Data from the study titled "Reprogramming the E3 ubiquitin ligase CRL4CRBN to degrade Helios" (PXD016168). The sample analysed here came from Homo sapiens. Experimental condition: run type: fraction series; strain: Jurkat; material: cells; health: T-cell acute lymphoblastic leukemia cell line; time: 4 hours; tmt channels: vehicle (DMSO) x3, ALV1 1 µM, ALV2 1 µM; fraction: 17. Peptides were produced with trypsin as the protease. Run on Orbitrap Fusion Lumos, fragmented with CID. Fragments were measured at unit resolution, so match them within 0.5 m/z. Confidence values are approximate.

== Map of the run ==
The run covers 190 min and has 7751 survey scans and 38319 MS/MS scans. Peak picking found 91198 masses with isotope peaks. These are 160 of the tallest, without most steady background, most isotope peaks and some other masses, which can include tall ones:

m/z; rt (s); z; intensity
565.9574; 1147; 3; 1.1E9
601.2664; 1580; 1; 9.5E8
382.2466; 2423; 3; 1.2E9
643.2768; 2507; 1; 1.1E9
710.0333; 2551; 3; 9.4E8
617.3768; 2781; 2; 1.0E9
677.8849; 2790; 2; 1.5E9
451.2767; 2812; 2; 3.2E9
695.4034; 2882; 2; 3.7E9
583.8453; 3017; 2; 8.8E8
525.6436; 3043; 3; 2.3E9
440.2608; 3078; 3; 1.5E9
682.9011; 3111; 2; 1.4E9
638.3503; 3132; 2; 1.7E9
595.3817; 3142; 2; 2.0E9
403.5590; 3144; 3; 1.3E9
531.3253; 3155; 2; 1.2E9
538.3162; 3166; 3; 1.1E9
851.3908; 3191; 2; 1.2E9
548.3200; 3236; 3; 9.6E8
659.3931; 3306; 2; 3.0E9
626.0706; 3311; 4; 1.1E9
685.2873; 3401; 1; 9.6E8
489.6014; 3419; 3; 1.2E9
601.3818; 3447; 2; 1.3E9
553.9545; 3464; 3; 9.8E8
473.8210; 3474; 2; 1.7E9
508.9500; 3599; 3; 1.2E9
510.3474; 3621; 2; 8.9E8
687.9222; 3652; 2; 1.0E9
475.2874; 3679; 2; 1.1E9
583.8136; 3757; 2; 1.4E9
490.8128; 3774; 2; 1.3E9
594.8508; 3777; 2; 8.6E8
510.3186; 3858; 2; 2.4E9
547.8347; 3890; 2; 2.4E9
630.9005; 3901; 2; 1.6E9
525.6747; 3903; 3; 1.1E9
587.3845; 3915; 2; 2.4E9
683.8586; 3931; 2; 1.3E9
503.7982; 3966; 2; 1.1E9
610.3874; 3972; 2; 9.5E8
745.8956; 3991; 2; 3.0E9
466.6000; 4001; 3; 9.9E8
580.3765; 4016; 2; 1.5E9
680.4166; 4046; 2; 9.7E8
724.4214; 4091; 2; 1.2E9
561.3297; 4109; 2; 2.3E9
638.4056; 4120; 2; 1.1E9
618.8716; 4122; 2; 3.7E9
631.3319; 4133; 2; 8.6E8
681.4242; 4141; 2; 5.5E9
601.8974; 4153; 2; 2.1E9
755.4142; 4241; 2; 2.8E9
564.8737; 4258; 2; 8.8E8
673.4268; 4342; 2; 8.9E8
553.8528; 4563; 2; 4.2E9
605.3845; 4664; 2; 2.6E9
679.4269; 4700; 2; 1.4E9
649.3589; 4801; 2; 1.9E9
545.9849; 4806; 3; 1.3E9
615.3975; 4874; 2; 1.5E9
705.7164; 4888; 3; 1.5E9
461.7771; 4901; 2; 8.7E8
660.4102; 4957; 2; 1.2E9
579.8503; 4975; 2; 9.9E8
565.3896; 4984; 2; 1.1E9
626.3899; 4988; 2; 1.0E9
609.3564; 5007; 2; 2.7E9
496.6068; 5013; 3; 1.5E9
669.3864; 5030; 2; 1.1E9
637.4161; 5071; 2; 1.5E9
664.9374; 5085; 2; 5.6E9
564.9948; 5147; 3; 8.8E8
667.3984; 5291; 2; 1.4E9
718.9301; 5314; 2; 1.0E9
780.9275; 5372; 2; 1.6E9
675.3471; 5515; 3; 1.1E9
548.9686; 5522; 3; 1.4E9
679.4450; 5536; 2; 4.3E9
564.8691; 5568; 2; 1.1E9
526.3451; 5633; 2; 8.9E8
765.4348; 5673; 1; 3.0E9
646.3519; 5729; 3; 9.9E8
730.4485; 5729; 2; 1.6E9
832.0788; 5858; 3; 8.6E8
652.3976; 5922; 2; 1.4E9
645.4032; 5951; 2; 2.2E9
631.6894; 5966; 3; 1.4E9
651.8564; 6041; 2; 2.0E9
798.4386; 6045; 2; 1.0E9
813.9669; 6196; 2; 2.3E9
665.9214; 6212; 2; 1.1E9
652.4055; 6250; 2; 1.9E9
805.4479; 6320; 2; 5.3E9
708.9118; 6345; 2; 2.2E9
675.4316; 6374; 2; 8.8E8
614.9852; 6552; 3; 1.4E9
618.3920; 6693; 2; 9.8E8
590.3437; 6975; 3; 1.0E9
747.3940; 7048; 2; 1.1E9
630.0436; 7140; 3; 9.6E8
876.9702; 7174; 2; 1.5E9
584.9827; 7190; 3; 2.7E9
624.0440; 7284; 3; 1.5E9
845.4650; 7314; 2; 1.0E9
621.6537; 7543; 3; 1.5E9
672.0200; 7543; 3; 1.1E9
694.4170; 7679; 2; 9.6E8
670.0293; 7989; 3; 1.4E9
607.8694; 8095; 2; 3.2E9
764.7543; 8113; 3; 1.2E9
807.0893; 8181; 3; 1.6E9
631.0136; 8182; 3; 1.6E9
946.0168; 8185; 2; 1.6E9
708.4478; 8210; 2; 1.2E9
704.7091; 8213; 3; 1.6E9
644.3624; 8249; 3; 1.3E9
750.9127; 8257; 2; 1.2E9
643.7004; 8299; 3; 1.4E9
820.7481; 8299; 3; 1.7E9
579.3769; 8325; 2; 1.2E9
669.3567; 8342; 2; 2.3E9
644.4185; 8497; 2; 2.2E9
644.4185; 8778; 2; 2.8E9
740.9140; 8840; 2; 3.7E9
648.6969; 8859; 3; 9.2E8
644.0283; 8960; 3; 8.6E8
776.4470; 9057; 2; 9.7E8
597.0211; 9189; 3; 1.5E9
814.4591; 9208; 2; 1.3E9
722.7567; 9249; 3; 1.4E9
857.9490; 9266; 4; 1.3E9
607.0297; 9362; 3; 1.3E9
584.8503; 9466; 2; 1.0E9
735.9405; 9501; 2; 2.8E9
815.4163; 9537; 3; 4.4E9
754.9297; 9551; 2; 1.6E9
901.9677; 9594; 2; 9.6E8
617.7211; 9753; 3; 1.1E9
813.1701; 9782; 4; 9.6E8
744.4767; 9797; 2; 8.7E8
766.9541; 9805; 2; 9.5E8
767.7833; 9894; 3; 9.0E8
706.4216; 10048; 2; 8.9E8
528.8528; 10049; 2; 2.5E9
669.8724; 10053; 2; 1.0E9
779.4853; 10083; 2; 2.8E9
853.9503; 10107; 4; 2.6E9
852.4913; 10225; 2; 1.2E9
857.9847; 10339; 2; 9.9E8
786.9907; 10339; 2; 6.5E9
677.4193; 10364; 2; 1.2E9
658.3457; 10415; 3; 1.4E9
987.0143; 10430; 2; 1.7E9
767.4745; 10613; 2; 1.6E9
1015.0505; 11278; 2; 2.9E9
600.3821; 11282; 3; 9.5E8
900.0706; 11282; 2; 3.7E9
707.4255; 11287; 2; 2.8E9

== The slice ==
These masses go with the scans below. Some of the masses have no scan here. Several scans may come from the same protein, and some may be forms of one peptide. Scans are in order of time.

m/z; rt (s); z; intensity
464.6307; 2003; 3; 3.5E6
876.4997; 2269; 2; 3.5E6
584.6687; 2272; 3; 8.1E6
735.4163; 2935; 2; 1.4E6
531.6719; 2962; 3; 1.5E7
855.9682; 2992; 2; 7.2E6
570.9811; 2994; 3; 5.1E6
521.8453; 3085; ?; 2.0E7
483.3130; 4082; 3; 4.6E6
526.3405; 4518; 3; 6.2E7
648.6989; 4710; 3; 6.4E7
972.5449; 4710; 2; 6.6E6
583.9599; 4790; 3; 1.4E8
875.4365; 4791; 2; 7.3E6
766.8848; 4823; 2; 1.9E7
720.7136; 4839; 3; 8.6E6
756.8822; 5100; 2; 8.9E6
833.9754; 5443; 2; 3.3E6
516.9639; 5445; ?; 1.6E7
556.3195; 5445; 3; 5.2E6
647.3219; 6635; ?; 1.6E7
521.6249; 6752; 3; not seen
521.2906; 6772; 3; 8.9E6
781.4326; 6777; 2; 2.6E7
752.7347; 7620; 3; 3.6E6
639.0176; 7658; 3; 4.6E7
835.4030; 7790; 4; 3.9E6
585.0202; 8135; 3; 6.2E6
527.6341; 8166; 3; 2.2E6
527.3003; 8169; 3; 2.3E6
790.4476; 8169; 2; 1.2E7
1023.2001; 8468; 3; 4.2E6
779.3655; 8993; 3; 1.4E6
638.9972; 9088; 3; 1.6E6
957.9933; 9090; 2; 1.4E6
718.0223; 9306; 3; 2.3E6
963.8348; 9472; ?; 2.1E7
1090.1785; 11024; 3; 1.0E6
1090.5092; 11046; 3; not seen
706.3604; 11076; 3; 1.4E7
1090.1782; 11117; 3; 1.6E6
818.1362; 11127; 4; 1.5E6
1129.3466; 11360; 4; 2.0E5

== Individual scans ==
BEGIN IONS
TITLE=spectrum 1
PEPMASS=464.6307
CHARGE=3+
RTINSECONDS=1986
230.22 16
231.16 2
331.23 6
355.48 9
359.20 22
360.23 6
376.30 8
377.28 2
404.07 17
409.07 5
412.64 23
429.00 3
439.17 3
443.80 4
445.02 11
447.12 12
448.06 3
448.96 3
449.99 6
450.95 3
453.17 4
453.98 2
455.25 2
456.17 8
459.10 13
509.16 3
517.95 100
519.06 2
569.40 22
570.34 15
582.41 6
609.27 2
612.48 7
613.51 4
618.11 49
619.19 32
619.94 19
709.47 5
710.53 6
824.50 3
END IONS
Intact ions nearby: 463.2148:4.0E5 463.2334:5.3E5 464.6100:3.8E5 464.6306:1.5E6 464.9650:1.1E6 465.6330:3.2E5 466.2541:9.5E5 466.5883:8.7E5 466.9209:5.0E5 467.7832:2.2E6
Assigned peaks: y1 376.30; y5++ 412.64; b1 359.20; b2 456.17; b3 569.40; y3-NH3 612.48; a1 331.23; b1 iso1 360.23; y1 iso1 377.28
Matches:
- (tmt)-EPLPPPRK(tmt) (confidence 40%)
Source protein: Pre-mRNA-splicing factor ISY1 homolog (ISY1, Q9ULR0), if the peptide is right

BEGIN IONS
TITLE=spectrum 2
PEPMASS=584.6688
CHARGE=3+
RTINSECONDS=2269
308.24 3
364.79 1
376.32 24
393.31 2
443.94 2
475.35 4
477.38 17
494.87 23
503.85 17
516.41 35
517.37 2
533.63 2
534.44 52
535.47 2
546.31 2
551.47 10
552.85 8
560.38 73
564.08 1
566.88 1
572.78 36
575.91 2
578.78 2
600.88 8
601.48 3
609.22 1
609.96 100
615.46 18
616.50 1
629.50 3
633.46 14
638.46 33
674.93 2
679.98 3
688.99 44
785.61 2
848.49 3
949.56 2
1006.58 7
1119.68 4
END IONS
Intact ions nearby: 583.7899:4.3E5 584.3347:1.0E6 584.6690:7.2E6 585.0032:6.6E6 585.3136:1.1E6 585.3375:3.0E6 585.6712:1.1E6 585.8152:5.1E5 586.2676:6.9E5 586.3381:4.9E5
Assigned peaks: y1 376.32; y2 477.38; y3 534.44; y4 633.46; b6 848.49; b7 949.56; b7++ 475.35; b8 1006.58; b8++ 503.85; b10++ 609.96; b11++ 638.46; b12++ 688.99; y7-H2O++ 443.94; b8-H2O++ 494.87; b10-H2O++ 600.88; b11-H2O++ 629.50; b12-H2O++ 679.98; y3-H2O or y8++ 516.41; b9-H2O++ or y9-H2O++ 551.47; y9++ or b9++ 560.38; y4-H2O or b4-H2O 615.46; prec-H2O+++ 578.78; y3 iso1 535.47
Matches:
- (tmt)-STNTSQTGLVGTK(tmt) (confidence 99%)
Source protein: Sperm-associated antigen 5 (SPAG5, Q96R06)

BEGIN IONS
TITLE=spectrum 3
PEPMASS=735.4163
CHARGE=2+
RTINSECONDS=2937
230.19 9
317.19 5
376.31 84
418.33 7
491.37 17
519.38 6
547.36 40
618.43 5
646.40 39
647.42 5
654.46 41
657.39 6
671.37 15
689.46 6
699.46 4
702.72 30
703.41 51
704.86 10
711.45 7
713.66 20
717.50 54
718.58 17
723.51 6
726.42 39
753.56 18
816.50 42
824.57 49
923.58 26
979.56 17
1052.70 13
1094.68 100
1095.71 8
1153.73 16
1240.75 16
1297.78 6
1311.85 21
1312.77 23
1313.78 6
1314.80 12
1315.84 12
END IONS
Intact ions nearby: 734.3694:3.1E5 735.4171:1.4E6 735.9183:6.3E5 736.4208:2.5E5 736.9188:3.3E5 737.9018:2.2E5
Assigned peaks: y1 376.31; y2 491.37; y3 654.46; y4 753.56; y5 824.57; y6 923.58; y7 1052.70; y8 1153.73; b1 317.19; b2 418.33; b3 547.36; b4 646.40; b5 717.50; b6 816.50; b7 979.56; b8 1094.68; b5-H2O 699.46; a3 519.38; a4 618.43; a5 689.46; prec-H2O++ 726.42; b4 iso1 647.42; b5 iso1 718.58; b8 iso1 1095.71
Matches:
- (tmt)-STEVAVYDK(tmt) (confidence 99%)
Source protein: E2F-associated phosphoprotein (EAPP, Q56P03)

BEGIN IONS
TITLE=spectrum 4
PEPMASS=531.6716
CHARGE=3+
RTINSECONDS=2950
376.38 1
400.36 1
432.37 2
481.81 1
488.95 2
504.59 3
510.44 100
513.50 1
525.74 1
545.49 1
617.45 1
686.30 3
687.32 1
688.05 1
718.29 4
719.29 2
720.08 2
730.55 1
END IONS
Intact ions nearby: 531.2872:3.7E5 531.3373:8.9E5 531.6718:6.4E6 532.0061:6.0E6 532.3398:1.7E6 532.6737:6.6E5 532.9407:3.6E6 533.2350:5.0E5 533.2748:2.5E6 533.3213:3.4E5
Assigned peaks: no assignments
Matches:
- (tmt)-K(tmt)M(ox)ELLQK(tmt) (confidence 90%)
Source protein: Pre-mRNA-splicing factor ISY1 homolog (ISY1, Q9ULR0)

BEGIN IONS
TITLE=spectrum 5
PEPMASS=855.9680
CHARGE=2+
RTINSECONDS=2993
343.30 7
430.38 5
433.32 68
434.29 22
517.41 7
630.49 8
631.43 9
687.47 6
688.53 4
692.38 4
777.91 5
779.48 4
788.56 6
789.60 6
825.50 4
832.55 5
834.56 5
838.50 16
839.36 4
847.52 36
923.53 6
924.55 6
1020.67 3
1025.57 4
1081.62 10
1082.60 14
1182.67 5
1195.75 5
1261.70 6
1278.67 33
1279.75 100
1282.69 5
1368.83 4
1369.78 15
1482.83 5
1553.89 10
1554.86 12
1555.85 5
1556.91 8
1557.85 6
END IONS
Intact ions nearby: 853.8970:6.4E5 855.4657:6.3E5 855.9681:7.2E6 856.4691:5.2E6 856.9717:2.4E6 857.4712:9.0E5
Assigned peaks: y2 433.32; y5 692.38; y6 779.48; y8 923.53; y10 1081.62; y13 1368.83; b1 343.30; b2 430.38; b3 517.41; b4 630.49; b5 687.47; b6 788.56; b12 1278.67; b12-NH3 1261.70; y2 iso1 434.29
Matches:
- (tmt)-LSSLGTGSSSGN(deam)GK(tmt) (confidence 99%)
Source protein: E2F-associated phosphoprotein (EAPP, Q56P03)

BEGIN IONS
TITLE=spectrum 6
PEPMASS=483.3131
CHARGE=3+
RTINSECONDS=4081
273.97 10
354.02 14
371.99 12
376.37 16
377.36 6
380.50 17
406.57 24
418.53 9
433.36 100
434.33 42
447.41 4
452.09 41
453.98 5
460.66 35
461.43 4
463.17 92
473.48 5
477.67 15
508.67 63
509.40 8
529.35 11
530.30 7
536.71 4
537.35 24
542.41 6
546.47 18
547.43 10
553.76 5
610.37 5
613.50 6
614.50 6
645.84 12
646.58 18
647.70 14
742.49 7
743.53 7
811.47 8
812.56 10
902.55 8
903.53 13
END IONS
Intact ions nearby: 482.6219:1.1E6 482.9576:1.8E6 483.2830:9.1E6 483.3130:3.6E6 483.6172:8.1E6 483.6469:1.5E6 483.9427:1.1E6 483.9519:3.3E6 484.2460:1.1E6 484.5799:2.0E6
Assigned peaks: no assignments
Matches: none found

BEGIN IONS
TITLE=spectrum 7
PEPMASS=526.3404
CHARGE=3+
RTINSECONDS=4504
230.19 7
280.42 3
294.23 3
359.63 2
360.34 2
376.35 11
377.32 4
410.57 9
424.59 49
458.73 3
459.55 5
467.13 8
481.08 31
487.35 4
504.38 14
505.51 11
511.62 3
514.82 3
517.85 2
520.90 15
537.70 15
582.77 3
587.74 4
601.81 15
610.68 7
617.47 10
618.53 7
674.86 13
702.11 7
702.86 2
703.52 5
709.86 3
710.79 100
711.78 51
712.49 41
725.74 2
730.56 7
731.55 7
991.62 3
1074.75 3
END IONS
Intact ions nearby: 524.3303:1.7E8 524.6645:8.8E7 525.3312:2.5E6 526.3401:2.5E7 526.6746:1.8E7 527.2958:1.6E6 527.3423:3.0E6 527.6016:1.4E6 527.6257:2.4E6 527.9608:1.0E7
Assigned peaks: y1 376.35; y2 504.38; y3 617.47; y4 730.56; b1++ 294.23; b3++ 424.59; b4++ 481.08; b5++ 537.70; b6++ 601.81
Matches:
- (tmt)-K(tmt)MELLQK(tmt) (confidence 99%)
Source protein: Pre-mRNA-splicing factor ISY1 homolog (ISY1, Q9ULR0)

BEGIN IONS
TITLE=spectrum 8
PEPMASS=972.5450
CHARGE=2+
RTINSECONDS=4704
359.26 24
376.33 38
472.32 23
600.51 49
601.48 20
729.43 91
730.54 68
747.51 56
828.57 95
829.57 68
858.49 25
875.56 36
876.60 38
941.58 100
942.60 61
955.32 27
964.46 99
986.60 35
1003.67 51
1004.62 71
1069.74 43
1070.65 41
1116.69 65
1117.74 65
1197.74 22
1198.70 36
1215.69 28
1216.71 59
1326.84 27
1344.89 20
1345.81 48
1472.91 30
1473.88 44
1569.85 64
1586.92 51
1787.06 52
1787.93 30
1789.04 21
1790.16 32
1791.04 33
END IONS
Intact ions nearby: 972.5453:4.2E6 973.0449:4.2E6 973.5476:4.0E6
Assigned peaks: y1 376.33; y4 747.51; y5 875.56; y6 1003.67; y7 1116.69; y8 1215.69; y9 1344.89; y10 1472.91; b1 359.26; b2 472.32; b3 600.51; b4 729.43; b5 828.57; b6 941.58; b7 1069.74; b8 1197.74; y5-NH3 858.49; y9-H2O 1326.84; b3 iso1 601.48; b6 iso1 942.60
Matches:
- (tmt)-ELQEVIQQQNEK(tmt) (confidence 99%)
Source protein: Sperm-associated antigen 5 (SPAG5, Q96R06)

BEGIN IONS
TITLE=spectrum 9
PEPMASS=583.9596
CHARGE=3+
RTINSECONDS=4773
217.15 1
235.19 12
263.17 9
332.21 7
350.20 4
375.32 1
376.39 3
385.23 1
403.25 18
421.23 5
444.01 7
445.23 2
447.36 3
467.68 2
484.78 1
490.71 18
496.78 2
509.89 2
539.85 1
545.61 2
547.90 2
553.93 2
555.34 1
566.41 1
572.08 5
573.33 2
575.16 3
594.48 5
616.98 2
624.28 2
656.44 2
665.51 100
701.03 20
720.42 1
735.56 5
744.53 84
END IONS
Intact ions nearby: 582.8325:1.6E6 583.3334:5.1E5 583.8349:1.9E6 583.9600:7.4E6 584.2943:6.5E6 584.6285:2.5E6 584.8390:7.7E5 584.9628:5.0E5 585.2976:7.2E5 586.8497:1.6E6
Assigned peaks: y1 376.39; y6++ 509.89; y9++ 665.51; y10++ 701.03; y11++ 744.53; b2 263.17; b3 350.20; b4 421.23; y11-H2O++ 735.56; y11-H2O+++ 490.71; b3-H2O 332.21; b4-H2O 403.25; a2 235.19
Matches:
- DFSAPTLEDHFNK(tmt) (confidence 99%)
Source protein: Microfibrillar-associated protein 1 (MFAP1, P55081)

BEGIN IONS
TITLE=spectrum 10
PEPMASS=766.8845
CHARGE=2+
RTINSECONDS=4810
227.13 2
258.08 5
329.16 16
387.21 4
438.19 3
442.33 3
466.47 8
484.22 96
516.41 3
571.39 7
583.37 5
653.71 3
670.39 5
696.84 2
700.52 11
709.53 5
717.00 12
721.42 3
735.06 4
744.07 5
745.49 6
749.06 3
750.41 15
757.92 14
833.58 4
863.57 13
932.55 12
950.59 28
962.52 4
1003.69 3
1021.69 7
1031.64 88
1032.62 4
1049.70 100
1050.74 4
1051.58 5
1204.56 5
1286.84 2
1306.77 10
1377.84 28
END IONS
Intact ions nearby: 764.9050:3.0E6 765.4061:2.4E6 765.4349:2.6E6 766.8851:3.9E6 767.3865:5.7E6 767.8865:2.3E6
Assigned peaks: y2 227.13; y3 387.21; y4 484.22; y5 583.37; y6 670.39; y7 833.58; y8 962.52; y10 1204.56; b1 329.16; b2 442.33; b3 571.39; b4 700.52; b5 863.57; b6 950.59; b7 1049.70; b9 1306.77; b10 1377.84; b6-H2O 932.55; b7-H2O 1031.64; a7 1021.69; prec-H2O++ 757.92; b7-H2O iso1 1032.62; b7 iso1 1050.74
Matches:
- (tmt)-VLEEYSVPC(cam)AH (confidence 99%)
Source protein: tRNA (34-2'-O)-methyltransferase regulator WDR6 (WDR6, Q9NNW5)

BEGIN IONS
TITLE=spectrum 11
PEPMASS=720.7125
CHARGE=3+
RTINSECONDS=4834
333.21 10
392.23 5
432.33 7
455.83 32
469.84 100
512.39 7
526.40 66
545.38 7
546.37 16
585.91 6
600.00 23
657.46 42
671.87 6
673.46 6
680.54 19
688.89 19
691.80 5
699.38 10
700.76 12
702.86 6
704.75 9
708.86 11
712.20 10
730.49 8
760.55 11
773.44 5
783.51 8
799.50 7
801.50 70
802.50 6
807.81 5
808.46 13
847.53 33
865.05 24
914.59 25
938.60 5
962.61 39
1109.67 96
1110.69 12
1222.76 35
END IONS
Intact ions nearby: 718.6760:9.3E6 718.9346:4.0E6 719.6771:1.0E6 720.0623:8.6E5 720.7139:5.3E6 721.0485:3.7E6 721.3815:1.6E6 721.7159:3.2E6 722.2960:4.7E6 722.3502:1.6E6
Assigned peaks: y3 333.21; y4 432.33; y5 545.38; y6 673.46; y7 760.55; y8 847.53; y9 962.61; y10 1109.67; y11 1222.76; y12++ 680.54; b4 546.37; b6 730.49; b7 801.50; b8 938.60; b8++ 469.84; b9++ 526.40; b10++ 600.00; b11++ 657.46; b12++ 700.76; b15++ 865.05; b16++ 914.59; b7-H2O 783.51; a7 773.44; b7 iso1 802.50; y10 iso1 1110.69
Matches:
- (tmt)-SASAPSAHLFDSSQLVSAR (confidence 99%)
Source protein: Junction-mediating and -regulatory protein (JMY, Q8N9B5)

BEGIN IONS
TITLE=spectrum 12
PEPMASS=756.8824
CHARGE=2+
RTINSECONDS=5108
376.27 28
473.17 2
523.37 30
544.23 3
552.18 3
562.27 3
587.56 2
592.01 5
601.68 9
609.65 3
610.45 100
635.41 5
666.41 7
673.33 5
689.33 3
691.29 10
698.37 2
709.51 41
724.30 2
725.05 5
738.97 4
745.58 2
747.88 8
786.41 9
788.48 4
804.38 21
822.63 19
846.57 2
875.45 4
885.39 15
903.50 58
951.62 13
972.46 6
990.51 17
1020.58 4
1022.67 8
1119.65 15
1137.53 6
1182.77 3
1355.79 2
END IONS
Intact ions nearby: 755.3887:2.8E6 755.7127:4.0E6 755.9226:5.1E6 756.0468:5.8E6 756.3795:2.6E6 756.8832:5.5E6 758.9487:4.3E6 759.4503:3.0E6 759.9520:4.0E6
Assigned peaks: y1 376.27; y2 523.37; y3 610.45; y4 709.51; y5 822.63; y6 951.62; y7 1022.67; y8 1182.77; y8++ 592.01; y9++ 635.41; b6 562.27; b7 691.29; b8 804.38; b9 903.50; b10 990.51; b11 1137.53; b5-H2O 473.17; b6-H2O 544.23; b7-H2O 673.33; b8-H2O 786.41; b9-H2O 885.39; b10-H2O 972.46; b11-H2O 1119.65; a9 875.45; prec-H2O++ 747.88
Matches:
- DGASC(cam)AELVSFK(tmt) (confidence 99%)
Source protein: PCI domain-containing protein 2 (PCID2, Q5JVF3)

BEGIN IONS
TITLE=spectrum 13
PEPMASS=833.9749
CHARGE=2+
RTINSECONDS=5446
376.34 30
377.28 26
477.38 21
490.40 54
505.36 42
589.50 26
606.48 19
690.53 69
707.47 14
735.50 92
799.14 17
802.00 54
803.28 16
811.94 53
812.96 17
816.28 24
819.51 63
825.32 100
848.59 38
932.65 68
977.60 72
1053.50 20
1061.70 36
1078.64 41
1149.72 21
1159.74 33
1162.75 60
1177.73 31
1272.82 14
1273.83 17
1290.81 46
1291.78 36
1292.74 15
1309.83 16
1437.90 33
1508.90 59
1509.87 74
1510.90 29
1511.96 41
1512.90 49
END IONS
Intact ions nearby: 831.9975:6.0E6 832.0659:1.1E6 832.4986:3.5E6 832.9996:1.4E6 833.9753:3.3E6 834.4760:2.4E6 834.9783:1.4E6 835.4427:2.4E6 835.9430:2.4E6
Assigned peaks: y1 376.34; y2 490.40; y3 589.50; y4 690.53; y5 819.51; y6 932.65; y7 1061.70; y8 1162.75; y9 1290.81; b1 377.28; b2 505.36; b3 606.48; b4 735.50; b5 848.59; b6 977.60; b7 1078.64; b8 1177.73; y9-H2O 1272.82; b8-H2O 1159.74; a2 477.38; a4 707.47; a8 1149.72; b9-H2O or y9-NH3 1273.83; prec-H2O++ 825.32
Matches:
- (tmt)-FQTEIQ(deam)TVNK(tmt) (confidence 99%)
Source protein: Aspartate--tRNA ligase, cytoplasmic (DARS1, P14868)

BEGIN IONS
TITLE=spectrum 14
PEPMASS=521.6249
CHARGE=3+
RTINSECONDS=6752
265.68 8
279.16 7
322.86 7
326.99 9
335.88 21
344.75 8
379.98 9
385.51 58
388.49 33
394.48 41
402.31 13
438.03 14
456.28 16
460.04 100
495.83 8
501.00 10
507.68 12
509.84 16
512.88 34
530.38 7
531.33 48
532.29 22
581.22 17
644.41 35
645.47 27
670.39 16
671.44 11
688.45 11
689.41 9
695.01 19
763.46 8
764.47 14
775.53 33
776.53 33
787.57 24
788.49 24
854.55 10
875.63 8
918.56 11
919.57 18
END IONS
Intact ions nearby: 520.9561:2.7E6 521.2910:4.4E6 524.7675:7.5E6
Assigned peaks: y3 402.31; y4 531.33; y5 644.41; y5++ 322.86; y6 775.53; y6++ 388.49; y7++ 438.03; b5 688.45; b5++ 344.75; b6 787.57; b6++ 394.48; b7 918.56; b7++ 460.04; b5-H2O 670.39; b6-H2O++ 385.51; y4 iso1 532.29
Matches:
- (tmt)-GVNTSVMLENLR as its M+1 isotope (confidence 85%)
Source protein: Sperm-associated antigen 5 (SPAG5, Q96R06)

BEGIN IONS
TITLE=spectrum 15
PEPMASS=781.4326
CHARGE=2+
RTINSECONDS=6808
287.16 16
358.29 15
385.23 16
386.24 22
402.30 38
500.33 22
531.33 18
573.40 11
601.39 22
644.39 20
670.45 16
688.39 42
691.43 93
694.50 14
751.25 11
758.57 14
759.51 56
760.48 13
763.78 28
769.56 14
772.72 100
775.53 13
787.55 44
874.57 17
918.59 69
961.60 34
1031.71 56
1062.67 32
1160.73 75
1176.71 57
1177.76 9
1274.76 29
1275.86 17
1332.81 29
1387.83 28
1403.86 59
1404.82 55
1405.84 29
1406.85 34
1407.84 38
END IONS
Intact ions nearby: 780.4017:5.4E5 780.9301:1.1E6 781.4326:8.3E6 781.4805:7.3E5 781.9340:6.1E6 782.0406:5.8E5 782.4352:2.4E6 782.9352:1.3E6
Assigned peaks: y3 402.30; y4 531.33; y5 644.39; y6 775.53; y7 874.57; y8 961.60; y9 1062.67; y10 1176.71; b1 287.16; b2 386.24; b3 500.33; b4 601.39; b5 688.39; b6 787.55; b7 918.59; b8 1031.71; b9 1160.73; b10 1274.76; b11 1387.83; y3-NH3 385.23; b5-H2O 670.45; b6-H2O 769.56; a2 358.29; a4 573.40; prec-H2O++ 772.72; y10 iso1 1177.76
Matches:
- (tmt)-GVNTSVMLENLR (confidence 99%)
Source protein: Sperm-associated antigen 5 (SPAG5, Q96R06)

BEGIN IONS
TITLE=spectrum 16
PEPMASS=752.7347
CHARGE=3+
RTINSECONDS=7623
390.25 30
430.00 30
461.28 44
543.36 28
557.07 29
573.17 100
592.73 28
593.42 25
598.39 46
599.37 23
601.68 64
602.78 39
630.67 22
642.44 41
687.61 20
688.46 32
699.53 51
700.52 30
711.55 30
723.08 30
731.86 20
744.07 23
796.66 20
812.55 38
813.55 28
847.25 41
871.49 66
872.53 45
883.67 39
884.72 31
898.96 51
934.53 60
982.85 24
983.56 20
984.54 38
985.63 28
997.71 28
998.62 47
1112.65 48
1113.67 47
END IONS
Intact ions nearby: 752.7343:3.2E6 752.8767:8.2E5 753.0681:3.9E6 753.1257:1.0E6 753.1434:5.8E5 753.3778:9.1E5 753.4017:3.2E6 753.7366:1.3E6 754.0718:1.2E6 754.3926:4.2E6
Assigned peaks: y4 390.25; y5 461.28; y6 598.39; y7 711.55; y8 871.49; y9 984.54; y11 1112.65; y11++ 557.07; y12++ 630.67; y13++ 687.61; y14++ 723.08; b3 543.36; b4 642.44; b5 699.53; b6 812.55; b7 883.67; b8 997.71; b10++ 601.68; b15++ 898.96; y6 iso1 599.37; y8 iso1 872.53; y9 iso1 985.63
Matches:
- (tmt)-NQAVGLANFGALC(cam)LHAGASR (confidence 99%)
Source protein: SH3 domain and tetratricopeptide repeat-containing protein 1 (SH3TC1, Q8TE82)

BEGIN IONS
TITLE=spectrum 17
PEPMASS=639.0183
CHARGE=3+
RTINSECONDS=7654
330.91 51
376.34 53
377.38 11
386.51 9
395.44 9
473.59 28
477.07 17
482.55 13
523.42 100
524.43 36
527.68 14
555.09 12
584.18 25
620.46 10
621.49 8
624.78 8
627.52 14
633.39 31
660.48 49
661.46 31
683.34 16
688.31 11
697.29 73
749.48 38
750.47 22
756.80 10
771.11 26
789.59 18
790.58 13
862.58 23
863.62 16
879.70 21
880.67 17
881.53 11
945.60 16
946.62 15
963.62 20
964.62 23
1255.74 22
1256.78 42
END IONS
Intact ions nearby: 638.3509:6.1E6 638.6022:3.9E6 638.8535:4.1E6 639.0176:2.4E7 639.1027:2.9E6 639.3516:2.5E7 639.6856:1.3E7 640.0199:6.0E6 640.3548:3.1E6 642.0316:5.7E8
Assigned peaks: y1 376.34; y2 523.42; y3 660.48; y3++ 330.91; y4 789.59; y4++ 395.44; y5++ 477.07; y6++ 527.68; y7++ 584.18; b3 620.46; b4 749.48; b5 862.58; b6 963.62; b6++ 482.55; b8 1255.74; b9++ 697.29; b6-H2O 945.60; b6-H2O++ 473.59; b7-H2O++ 555.09; prec-H2O+++ 633.39; y1 iso1 377.38; y2 iso1 524.43; b4 iso1 750.47; b5 iso1 863.62
Matches:
- (tmt)-YNLELTYEHFK(tmt) (confidence 99%)
Source protein: tRNA (guanine(37)-N(1))-methyltransferase (TRMT5, Q32P41)

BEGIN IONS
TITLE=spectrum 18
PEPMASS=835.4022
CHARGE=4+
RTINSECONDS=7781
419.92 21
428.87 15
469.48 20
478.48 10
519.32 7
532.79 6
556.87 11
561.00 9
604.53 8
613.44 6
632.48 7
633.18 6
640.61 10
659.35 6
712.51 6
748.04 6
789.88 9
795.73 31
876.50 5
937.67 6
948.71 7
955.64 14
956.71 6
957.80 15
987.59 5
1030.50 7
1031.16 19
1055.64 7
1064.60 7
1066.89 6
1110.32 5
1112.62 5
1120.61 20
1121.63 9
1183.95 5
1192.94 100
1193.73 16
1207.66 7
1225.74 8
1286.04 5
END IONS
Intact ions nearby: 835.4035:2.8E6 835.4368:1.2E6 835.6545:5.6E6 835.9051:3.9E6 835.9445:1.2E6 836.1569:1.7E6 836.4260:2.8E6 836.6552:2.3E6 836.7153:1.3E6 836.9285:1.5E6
Assigned peaks: y5 659.35; y7 876.50; y9 1120.61; y9++ 561.00; y10 1207.66; y19++ 1030.50; y22++ 1192.94; y22+++ 795.73; b4 632.48; b6++ 428.87; b7 955.64; b7++ 478.48; b10++ 640.61; b12++ 712.51; b13++ 748.04; b17++ 957.80; b19++ 1066.89; b20++ 1110.32; b6-H2O++ 419.92; b7-H2O 937.67; b17-H2O++ 948.71; b7 iso1 956.71; y9 iso1 1121.63
Matches:
- (tmt)-TLSTHSVPNISGATC(cam)SAFASPFGC(cam)PYSHR (confidence 99%)
Source protein: Protein ITPRID2 (ITPRID2, P28290)

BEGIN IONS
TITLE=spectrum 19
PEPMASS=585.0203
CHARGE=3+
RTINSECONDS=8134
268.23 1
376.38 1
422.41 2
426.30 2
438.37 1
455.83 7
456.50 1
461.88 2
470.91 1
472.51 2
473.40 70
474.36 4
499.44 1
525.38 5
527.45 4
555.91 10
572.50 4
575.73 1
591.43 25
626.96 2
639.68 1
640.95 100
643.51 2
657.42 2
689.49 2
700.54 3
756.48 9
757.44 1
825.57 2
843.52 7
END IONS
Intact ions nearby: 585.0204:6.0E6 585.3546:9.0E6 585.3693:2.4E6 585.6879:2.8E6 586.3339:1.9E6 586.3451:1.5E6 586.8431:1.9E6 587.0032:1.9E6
Assigned peaks: y2 473.40; y3 572.50; y5 700.54; y7++ 455.83; b6 756.48; b7 843.52; b9++ 527.45; b10++ 555.91; b11++ 591.43; b12++ 640.95; b7-H2O 825.57; b8-H2O++ 461.88; y2 iso1 474.36; b6 iso1 757.44
Matches:
- (tmt)-GPAMAVSPLGAVPK(tmt) (confidence 99%)
Source protein: Peroxisomal leader peptide-processing protease (TYSND1, Q2T9J0)

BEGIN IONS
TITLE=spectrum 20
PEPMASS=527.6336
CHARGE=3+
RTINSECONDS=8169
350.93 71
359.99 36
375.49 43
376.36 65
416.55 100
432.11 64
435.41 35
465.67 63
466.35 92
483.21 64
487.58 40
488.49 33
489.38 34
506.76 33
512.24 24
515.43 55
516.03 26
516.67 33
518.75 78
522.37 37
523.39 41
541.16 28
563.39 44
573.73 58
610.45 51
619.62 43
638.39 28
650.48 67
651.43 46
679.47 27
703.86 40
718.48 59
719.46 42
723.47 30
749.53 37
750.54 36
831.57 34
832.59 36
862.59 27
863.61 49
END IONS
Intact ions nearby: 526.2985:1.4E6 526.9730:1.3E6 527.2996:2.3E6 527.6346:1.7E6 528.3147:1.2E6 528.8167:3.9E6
Assigned peaks: y3 435.41; y4 522.37; y5 650.48; y6 749.53; y6++ 375.49; y7 862.59; y7++ 432.11; b4 718.48; b5 831.57; b5++ 416.55; b8++ 573.73
Matches:
- (tmt)-C(cam)QTVIVQSFLR as its M+1 isotope (confidence 99%)
Source protein: PCI domain-containing protein 2 (PCID2, Q5JVF3)

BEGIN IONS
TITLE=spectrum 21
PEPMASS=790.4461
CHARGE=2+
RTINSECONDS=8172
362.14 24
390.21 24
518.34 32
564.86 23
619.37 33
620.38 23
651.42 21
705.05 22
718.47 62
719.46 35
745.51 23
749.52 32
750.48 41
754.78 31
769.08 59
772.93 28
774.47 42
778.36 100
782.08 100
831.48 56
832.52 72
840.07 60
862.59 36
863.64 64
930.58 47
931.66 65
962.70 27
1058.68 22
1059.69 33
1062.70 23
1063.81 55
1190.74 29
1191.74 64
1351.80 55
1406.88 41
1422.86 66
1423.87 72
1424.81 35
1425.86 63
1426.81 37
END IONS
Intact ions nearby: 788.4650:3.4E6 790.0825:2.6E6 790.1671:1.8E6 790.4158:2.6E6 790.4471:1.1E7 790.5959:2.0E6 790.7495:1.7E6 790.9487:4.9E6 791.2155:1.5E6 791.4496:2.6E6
Assigned peaks: y6 749.52; y7 862.59; y9 1062.70; y10 1190.74; b1 390.21; b2 518.34; b3 619.37; b4 718.47; b5 831.48; b6 930.58; b7 1058.68; a1 362.14; b4 iso1 719.46
Matches:
- (tmt)-C(cam)QTVIVQSFLR (confidence 99%)
Source protein: PCI domain-containing protein 2 (PCID2, Q5JVF3)

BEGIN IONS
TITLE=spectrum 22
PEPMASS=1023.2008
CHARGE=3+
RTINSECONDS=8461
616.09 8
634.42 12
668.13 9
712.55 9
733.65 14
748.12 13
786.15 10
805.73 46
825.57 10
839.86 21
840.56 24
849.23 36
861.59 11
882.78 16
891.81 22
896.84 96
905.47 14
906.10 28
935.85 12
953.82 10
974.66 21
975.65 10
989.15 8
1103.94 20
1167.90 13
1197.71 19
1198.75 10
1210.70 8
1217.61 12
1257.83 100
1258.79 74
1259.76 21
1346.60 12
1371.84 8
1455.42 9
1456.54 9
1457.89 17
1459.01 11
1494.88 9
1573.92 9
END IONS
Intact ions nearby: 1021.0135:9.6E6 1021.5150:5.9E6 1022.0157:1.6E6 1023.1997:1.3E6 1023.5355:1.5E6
Assigned peaks: y3 634.42; y4 733.65; y5 861.59; y6 974.66; y9 1257.83; y11 1457.89; y14++ 935.85; y18+++ 786.15; b6 712.55; b7 825.57; b10 1197.71; b11++ 668.13; b12 1494.88; b12++ 748.12; b13++ 805.73; b14++ 849.23; b15++ 905.47; b19++ 1103.94; b20++ 1167.90; b21++ 1217.61; y6 iso1 975.65; b10 iso1 1198.75; y9 iso1 1258.79; y11 iso1 1459.01
Matches:
- (tmt)-GAASPVLQEDHC(cam)DSLPSVLQVEEK(tmt) as its M+1 isotope (confidence 98%)
Source protein: Junction-mediating and -regulatory protein (JMY, Q8N9B5)

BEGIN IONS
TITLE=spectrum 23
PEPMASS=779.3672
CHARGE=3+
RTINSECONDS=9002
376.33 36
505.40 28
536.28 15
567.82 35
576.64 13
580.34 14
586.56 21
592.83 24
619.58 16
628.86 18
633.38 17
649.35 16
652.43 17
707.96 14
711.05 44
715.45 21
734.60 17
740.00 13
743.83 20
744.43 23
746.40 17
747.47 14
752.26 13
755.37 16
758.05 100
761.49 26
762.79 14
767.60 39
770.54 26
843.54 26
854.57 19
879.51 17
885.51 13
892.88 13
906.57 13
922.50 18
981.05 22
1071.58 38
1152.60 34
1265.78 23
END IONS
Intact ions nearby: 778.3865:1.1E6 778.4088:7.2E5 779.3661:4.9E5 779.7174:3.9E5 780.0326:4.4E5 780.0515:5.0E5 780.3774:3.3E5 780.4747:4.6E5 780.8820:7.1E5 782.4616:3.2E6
Assigned peaks: y1 376.33; y2 505.40; y3 652.43; y5 854.57; y7 1071.58; y7++ 536.28; y8++ 592.83; y10++ 707.96; b3 619.58; b4 734.60; b6 922.50; b8 1152.60; b9 1265.78; b9++ 633.38; b8-H2O++ 567.82
Matches:
- (tmt)-EFLDGMTELGC(cam)DSM(ox)EK(tmt) (confidence 99%)
Source protein: DCN1-like protein 2 (DCUN1D2, Q6PH85)

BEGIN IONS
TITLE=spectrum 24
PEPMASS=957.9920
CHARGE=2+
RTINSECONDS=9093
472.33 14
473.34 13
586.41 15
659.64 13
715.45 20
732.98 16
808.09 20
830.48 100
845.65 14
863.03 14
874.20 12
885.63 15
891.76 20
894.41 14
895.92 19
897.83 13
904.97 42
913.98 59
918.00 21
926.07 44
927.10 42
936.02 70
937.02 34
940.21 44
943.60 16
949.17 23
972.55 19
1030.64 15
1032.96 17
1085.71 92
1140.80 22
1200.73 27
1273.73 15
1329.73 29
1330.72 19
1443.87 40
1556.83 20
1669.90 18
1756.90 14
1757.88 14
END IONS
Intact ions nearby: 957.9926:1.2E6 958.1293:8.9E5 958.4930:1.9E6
Assigned peaks: y4 472.33; y8 885.63; y9 972.55; y10 1085.71; y11 1200.73; y12 1329.73; y14 1556.83; b2 473.34; b3 586.41; b4 715.45; b5 830.48; b6 943.60; b7 1030.64; b9 1273.73; b10 1330.72; b11 1443.87; b13 1669.90; prec-H2O++ 949.17
Matches:
- (tmt)-ENLEDISGWGLPEAR (confidence 99%)
Source protein: Zinc finger protein 74 (ZNF74, Q16587)

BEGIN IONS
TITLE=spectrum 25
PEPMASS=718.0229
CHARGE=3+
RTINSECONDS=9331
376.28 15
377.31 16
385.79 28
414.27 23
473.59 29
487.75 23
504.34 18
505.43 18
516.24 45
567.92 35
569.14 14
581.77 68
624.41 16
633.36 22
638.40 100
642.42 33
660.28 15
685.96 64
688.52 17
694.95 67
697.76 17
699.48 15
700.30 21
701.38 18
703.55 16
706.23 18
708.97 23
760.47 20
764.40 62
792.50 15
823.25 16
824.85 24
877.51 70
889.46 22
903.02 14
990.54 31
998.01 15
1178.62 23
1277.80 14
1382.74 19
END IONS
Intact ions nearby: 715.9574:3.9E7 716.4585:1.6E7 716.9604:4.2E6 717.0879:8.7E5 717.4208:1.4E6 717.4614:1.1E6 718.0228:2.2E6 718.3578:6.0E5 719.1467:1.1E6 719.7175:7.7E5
Assigned peaks: y4 504.34; y5 633.36; y6 764.40; y7 877.51; y8 990.54; y10 1178.62; y12 1382.74; b1 377.31; b2 505.43; b3 642.42; b4++ 385.79; b5++ 414.27; b6++ 487.75; b7++ 516.24; b8++ 581.77; b9++ 638.40; b10++ 694.95; b11++ 760.47; b13++ 889.46; b3-H2O 624.41; b10-H2O++ 685.96; b12++ or y14++ 824.85
Matches:
- (tmt)-FQHQGFGMLLMEEAER (confidence 99%)
Source protein: Elongator complex protein 3 (ELP3, Q9H9T3)

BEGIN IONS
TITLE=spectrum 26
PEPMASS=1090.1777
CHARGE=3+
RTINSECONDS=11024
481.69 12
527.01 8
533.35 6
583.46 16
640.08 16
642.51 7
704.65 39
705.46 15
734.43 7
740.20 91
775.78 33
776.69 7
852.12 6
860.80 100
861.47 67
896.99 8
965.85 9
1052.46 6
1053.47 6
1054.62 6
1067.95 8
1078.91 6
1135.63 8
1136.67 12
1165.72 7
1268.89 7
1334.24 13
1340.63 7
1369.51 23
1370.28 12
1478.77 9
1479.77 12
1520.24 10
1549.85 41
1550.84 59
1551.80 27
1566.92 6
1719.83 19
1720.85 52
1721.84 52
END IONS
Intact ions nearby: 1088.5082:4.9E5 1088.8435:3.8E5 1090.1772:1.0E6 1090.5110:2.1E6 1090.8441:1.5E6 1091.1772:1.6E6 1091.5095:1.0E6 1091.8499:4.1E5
Assigned peaks: y7 734.43; y11 1135.63; y17 1719.83; y17++ 860.80; b3 642.51; b6 1052.46; b6++ 527.01; b7 1165.72; b7++ 583.46; b8++ 640.08; b9++ 704.65; b10 1478.77; b10++ 740.20; b11 1549.85; b11++ 775.78; b15++ 965.85; b17++ 1067.95; b23++ 1369.51
Matches:
- (tmt)-HFQSYC(cam)LLEAAPGPEGFGLC(cam)AMANGEGR (confidence 90%)
Source protein: tRNA (34-2'-O)-methyltransferase regulator WDR6 (WDR6, Q9NNW5)

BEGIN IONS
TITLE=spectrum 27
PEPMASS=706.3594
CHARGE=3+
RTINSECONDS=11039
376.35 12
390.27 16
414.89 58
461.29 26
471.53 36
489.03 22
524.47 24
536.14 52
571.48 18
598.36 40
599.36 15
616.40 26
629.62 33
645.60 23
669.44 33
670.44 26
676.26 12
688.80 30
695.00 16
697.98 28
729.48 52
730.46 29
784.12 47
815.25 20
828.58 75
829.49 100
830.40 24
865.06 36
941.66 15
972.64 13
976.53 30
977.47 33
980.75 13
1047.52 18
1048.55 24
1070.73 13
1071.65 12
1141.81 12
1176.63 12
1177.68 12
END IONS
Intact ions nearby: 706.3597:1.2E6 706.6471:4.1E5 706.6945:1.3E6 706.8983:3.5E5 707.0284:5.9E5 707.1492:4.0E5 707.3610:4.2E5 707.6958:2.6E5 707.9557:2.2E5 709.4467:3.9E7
Assigned peaks: y3 390.27; y4 461.29; y5 598.36; y6 669.44; y7 829.49; y8 976.53; y8++ 489.03; y9 1047.52; y9++ 524.47; y10 1176.63; y11++ 645.60; y12++ 695.00; b4 616.40; b5 729.48; b6 828.58; b7 941.66; b7++ 471.53; b8 1070.73; b8++ 536.14; b9 1141.81; b9++ 571.48; y5 iso1 599.36; b5 iso1 730.46; y7 iso1 830.40
Matches:
- (tmt)-DAAEIVLEAFC(cam)AHASQR (confidence 99%)
Source protein: Sperm-associated antigen 5 (SPAG5, Q96R06)

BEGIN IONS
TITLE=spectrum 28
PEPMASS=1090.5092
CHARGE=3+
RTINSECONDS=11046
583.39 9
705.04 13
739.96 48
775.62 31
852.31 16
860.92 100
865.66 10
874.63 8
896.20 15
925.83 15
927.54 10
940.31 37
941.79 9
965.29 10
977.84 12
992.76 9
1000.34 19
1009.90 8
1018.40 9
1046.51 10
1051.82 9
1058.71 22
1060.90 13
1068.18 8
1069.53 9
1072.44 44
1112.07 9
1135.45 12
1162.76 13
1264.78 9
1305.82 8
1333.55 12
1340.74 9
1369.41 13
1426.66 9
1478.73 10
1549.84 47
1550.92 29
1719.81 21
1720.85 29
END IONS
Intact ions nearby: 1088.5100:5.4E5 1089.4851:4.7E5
Assigned peaks: y13 1340.74; y17 1720.85; y17++ 860.92; b7++ 583.39; b10 1478.73; b10++ 739.96; b11 1549.84; b11++ 775.62; b22++ 1333.55; b23++ 1369.41; b24++ 1426.66; y25-H2O++ 1305.82; b5-H2O 874.63; b17-H2O++ 1058.71; b11 iso1 1550.92
Matches:
- (tmt)-HFQSYC(cam)LLEAAPGPEGFGLC(cam)AMAN(deam)GEGR (confidence 45%)
Source protein: tRNA (34-2'-O)-methyltransferase regulator WDR6 (WDR6, Q9NNW5), if the peptide is right

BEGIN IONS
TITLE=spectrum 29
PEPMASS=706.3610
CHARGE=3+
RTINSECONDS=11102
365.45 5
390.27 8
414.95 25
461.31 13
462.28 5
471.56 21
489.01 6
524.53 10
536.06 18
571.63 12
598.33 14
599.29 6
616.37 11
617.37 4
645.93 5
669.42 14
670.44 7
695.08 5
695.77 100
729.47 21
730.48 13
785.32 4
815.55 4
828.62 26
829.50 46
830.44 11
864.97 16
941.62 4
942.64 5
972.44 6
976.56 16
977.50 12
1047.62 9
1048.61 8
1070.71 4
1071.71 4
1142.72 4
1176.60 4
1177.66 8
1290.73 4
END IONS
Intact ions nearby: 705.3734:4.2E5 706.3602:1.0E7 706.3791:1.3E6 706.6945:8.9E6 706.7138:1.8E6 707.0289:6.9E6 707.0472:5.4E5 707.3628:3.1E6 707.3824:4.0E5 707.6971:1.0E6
The same precursor as scan 27. Shared peaks include that scan's y6, y7, y8, y8++, y9, y9++, y10 and y12++.
Assigned peaks: y3 390.27; y4 461.31; y5 598.33; y6 669.42; y7 829.50; y8 976.56; y8++ 489.01; y9 1047.62; y9++ 524.53; y10 1176.60; y12++ 695.08; b4 616.37; b5 729.47; b6 828.62; b6++ 414.95; b7 941.62; b7++ 471.56; b8 1070.71; b8++ 536.06; b9++ 571.63; y4 iso1 462.28; y5 iso1 599.29; b4 iso1 617.37; y6 iso1 670.44; b5 iso1 730.48; y7 iso1 830.44; y8 iso1 977.50; y9 iso1 1048.61
Matches:
- (tmt)-DAAEIVLEAFC(cam)AHASQR (confidence 99%)
Source protein: Sperm-associated antigen 5 (SPAG5, Q96R06)

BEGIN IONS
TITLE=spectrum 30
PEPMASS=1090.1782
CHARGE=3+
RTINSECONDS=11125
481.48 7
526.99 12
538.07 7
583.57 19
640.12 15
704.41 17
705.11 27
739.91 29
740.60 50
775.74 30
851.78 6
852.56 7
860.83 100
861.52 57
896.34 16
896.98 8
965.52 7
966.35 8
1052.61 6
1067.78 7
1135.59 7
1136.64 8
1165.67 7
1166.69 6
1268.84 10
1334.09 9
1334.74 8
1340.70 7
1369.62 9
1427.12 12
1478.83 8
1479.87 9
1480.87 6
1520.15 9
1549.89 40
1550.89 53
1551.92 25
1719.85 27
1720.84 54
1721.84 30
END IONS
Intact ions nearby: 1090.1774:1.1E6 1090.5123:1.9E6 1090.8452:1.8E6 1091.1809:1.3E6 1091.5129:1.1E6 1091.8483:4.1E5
Same precursor as scan 26, but 2 min later. The peaks in common include scan 26's b10, b10++, b11, b11++, b17++, y11, y17 and y17++.
Assigned peaks: y11 1135.59; y17 1719.85; y17++ 860.83; y18++ 896.34; b6++ 526.99; b7 1165.67; b7++ 583.57; b8++ 640.12; b9++ 704.41; b10 1478.83; b10++ 739.91; b11 1549.89; b11++ 775.74; b13++ 852.56; b17++ 1067.78; b22++ 1334.09
Matches:
- (tmt)-HFQSYC(cam)LLEAAPGPEGFGLC(cam)AMANGEGR (confidence 90%)
Source protein: tRNA (34-2'-O)-methyltransferase regulator WDR6 (WDR6, Q9NNW5)

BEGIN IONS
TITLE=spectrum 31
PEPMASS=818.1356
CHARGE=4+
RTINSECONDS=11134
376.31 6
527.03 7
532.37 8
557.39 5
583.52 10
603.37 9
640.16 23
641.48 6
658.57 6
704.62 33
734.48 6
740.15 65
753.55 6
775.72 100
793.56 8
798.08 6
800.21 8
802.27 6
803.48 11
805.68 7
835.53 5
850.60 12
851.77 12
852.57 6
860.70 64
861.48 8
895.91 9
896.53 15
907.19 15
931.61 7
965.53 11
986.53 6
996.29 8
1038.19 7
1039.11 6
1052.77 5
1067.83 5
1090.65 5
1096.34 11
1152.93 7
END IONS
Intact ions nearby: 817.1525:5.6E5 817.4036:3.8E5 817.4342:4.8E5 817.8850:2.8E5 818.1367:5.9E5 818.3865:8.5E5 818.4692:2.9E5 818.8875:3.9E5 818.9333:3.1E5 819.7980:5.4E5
Assigned peaks: y5 532.37; y6 603.37; y7 734.48; y9 965.53; y17++ 860.70; y18++ 895.91; y19++ 931.61; y20++ 996.29; b6++ 527.03; b7++ 583.52; b8++ 640.16; b9++ 704.62; b10++ 740.15; b11++ 775.72; b17++ 1067.83; b18++ 1096.34; b19++ 1152.93
Matches:
- (tmt)-HFQSYC(cam)LLEAAPGPEGFGLC(cam)AMANGEGR as its M+1 isotope (confidence 98%)
Source protein: tRNA (34-2'-O)-methyltransferase regulator WDR6 (WDR6, Q9NNW5)

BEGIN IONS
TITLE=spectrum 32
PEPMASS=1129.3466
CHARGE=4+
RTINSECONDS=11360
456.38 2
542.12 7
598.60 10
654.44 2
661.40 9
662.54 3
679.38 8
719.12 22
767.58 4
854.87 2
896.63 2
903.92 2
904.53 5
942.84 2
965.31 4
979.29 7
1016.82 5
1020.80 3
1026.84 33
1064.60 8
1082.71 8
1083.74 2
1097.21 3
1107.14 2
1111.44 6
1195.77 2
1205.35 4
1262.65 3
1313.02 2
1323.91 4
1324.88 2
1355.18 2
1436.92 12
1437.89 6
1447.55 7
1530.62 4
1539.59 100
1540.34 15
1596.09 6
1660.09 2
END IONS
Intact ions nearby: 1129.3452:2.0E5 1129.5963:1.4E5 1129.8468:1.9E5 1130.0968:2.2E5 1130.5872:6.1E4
Assigned peaks: y23++ 1447.55; y23+++ 965.31; y25++ 1539.59; y25+++ 1026.84; y26++ 1596.09; y27++ 1660.09; b2 456.38; b4 654.44; b5 767.58; b6 896.63; b8 1082.71; b9 1195.77; b10 1323.91; b11 1436.92; b11++ 719.12; b8 iso1 1083.74; b10 iso1 1324.88; b11 iso1 1437.89
Matches:
- (tmt)-IIPTLEEGLQLPSPTATSQLPLESDAVEC(cam)LNYQHYK(tmt) as its M+1 isotope (confidence 70%)
- (tmt)-IIPTLEEGLQLPSPTATSQLPLESDAVEC(cam)LN(deam)YQHYK(tmt) (confidence 10%)
Either deamidation, or the instrument picked a heavier isotope.
Source protein: Heterogeneous nuclear ribonucleoprotein K (HNRNPK, P61978), if the peptide is right

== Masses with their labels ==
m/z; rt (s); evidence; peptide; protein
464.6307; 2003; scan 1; (tmt)-EPLPPPRK(tmt) (only a guess); ISY1, if the peptide is right
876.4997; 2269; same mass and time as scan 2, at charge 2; (tmt)-STNTSQTGLVGTK(tmt); SPAG5
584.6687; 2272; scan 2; (tmt)-STNTSQTGLVGTK(tmt); SPAG5
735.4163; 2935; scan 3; (tmt)-STEVAVYDK(tmt); EAPP
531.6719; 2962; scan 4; (tmt)-K(tmt)M(ox)ELLQK(tmt); ISY1
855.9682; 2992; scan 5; (tmt)-LSSLGTGSSSGN(deam)GK(tmt); EAPP
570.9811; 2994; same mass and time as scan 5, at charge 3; (tmt)-LSSLGTGSSSGN(deam)GK(tmt); EAPP
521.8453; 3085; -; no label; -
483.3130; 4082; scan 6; no label; -
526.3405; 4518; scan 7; (tmt)-K(tmt)MELLQK(tmt); ISY1
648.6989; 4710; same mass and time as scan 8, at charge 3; (tmt)-ELQEVIQQQNEK(tmt); SPAG5
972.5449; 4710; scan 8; (tmt)-ELQEVIQQQNEK(tmt); SPAG5
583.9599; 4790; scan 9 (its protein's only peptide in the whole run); DFSAPTLEDHFNK(tmt); MFAP1 (rests on one peptide)
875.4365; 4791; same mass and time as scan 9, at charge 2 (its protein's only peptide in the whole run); DFSAPTLEDHFNK(tmt); MFAP1 (rests on one peptide)
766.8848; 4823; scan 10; (tmt)-VLEEYSVPC(cam)AH; WDR6
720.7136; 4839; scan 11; (tmt)-SASAPSAHLFDSSQLVSAR; JMY
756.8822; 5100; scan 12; DGASC(cam)AELVSFK(tmt); PCID2
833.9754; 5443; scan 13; (tmt)-FQTEIQ(deam)TVNK(tmt); DARS1
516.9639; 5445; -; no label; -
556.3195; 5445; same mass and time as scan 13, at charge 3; (tmt)-FQTEIQ(deam)TVNK(tmt); DARS1
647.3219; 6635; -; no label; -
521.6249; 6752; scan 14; (tmt)-GVNTSVMLENLR as its M+1 isotope; SPAG5
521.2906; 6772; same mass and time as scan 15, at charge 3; (tmt)-GVNTSVMLENLR; SPAG5
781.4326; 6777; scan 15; (tmt)-GVNTSVMLENLR; SPAG5
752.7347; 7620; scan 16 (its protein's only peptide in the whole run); (tmt)-NQAVGLANFGALC(cam)LHAGASR; SH3TC1 (rests on one peptide)
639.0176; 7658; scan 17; (tmt)-YNLELTYEHFK(tmt); TRMT5
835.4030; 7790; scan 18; (tmt)-TLSTHSVPNISGATC(cam)SAFASPFGC(cam)PYSHR; ITPRID2
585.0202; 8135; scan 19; (tmt)-GPAMAVSPLGAVPK(tmt); TYSND1
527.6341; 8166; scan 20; (tmt)-C(cam)QTVIVQSFLR as its M+1 isotope; PCID2
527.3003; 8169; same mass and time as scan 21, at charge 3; (tmt)-C(cam)QTVIVQSFLR; PCID2
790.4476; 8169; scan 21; (tmt)-C(cam)QTVIVQSFLR; PCID2
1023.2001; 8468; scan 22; (tmt)-GAASPVLQEDHC(cam)DSLPSVLQVEEK(tmt) as its M+1 isotope; JMY
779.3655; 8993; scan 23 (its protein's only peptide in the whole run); (tmt)-EFLDGMTELGC(cam)DSM(ox)EK(tmt); DCUN1D2 (rests on one peptide)
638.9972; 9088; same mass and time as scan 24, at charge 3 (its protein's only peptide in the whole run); (tmt)-ENLEDISGWGLPEAR; ZNF74 (rests on one peptide)
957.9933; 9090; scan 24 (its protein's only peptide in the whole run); (tmt)-ENLEDISGWGLPEAR; ZNF74 (rests on one peptide)
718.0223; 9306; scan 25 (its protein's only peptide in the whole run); (tmt)-FQHQGFGMLLMEEAER; ELP3 (rests on one peptide)
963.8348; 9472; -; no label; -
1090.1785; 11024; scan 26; (tmt)-HFQSYC(cam)LLEAAPGPEGFGLC(cam)AMANGEGR; WDR6
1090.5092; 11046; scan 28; (tmt)-HFQSYC(cam)LLEAAPGPEGFGLC(cam)AMAN(deam)GEGR (only a guess); WDR6, if the peptide is right
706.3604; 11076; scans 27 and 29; (tmt)-DAAEIVLEAFC(cam)AHASQR; SPAG5
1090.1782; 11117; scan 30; (tmt)-HFQSYC(cam)LLEAAPGPEGFGLC(cam)AMANGEGR; WDR6
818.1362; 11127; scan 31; (tmt)-HFQSYC(cam)LLEAAPGPEGFGLC(cam)AMANGEGR as its M+1 isotope; WDR6
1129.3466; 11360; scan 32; (tmt)-IIPTLEEGLQLPSPTATSQLPLESDAVEC(cam)LNYQHYK(tmt) as its M+1 isotope (uncertain); HNRNPK, if the peptide is right

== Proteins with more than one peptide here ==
- Scans 2, 8, 14, 15, 27 and 29: 4 peptides of Sperm-associated antigen 5 (SPAG5, Q96R06). These scans cover residues 349-360, 397-409, 579-595 and 1043-1054 of its 1193 residues.
- Scans 3 and 5: 2 peptides of E2F-associated phosphoprotein (EAPP, Q56P03). These scans cover residues 80-93 and 263-271 of its 285 residues.
- Scans 10, 26, 30 and 31: 2 peptides of tRNA (34-2'-O)-methyltransferase regulator WDR6 (WDR6, Q9NNW5). These scans cover residues 389-416 and 1034-1044 of its 1121 residues. Scan 28 may belong here too.
- Scans 11 and 22: 2 peptides of Junction-mediating and -regulatory protein (JMY, Q8N9B5). These scans cover residues 710-733 and 854-872 of its 988 residues.
- Scans 12, 20 and 21: 2 peptides of PCI domain-containing protein 2 (PCID2, Q5JVF3). These scans cover residues 21-32 and 83-93 of its 399 residues.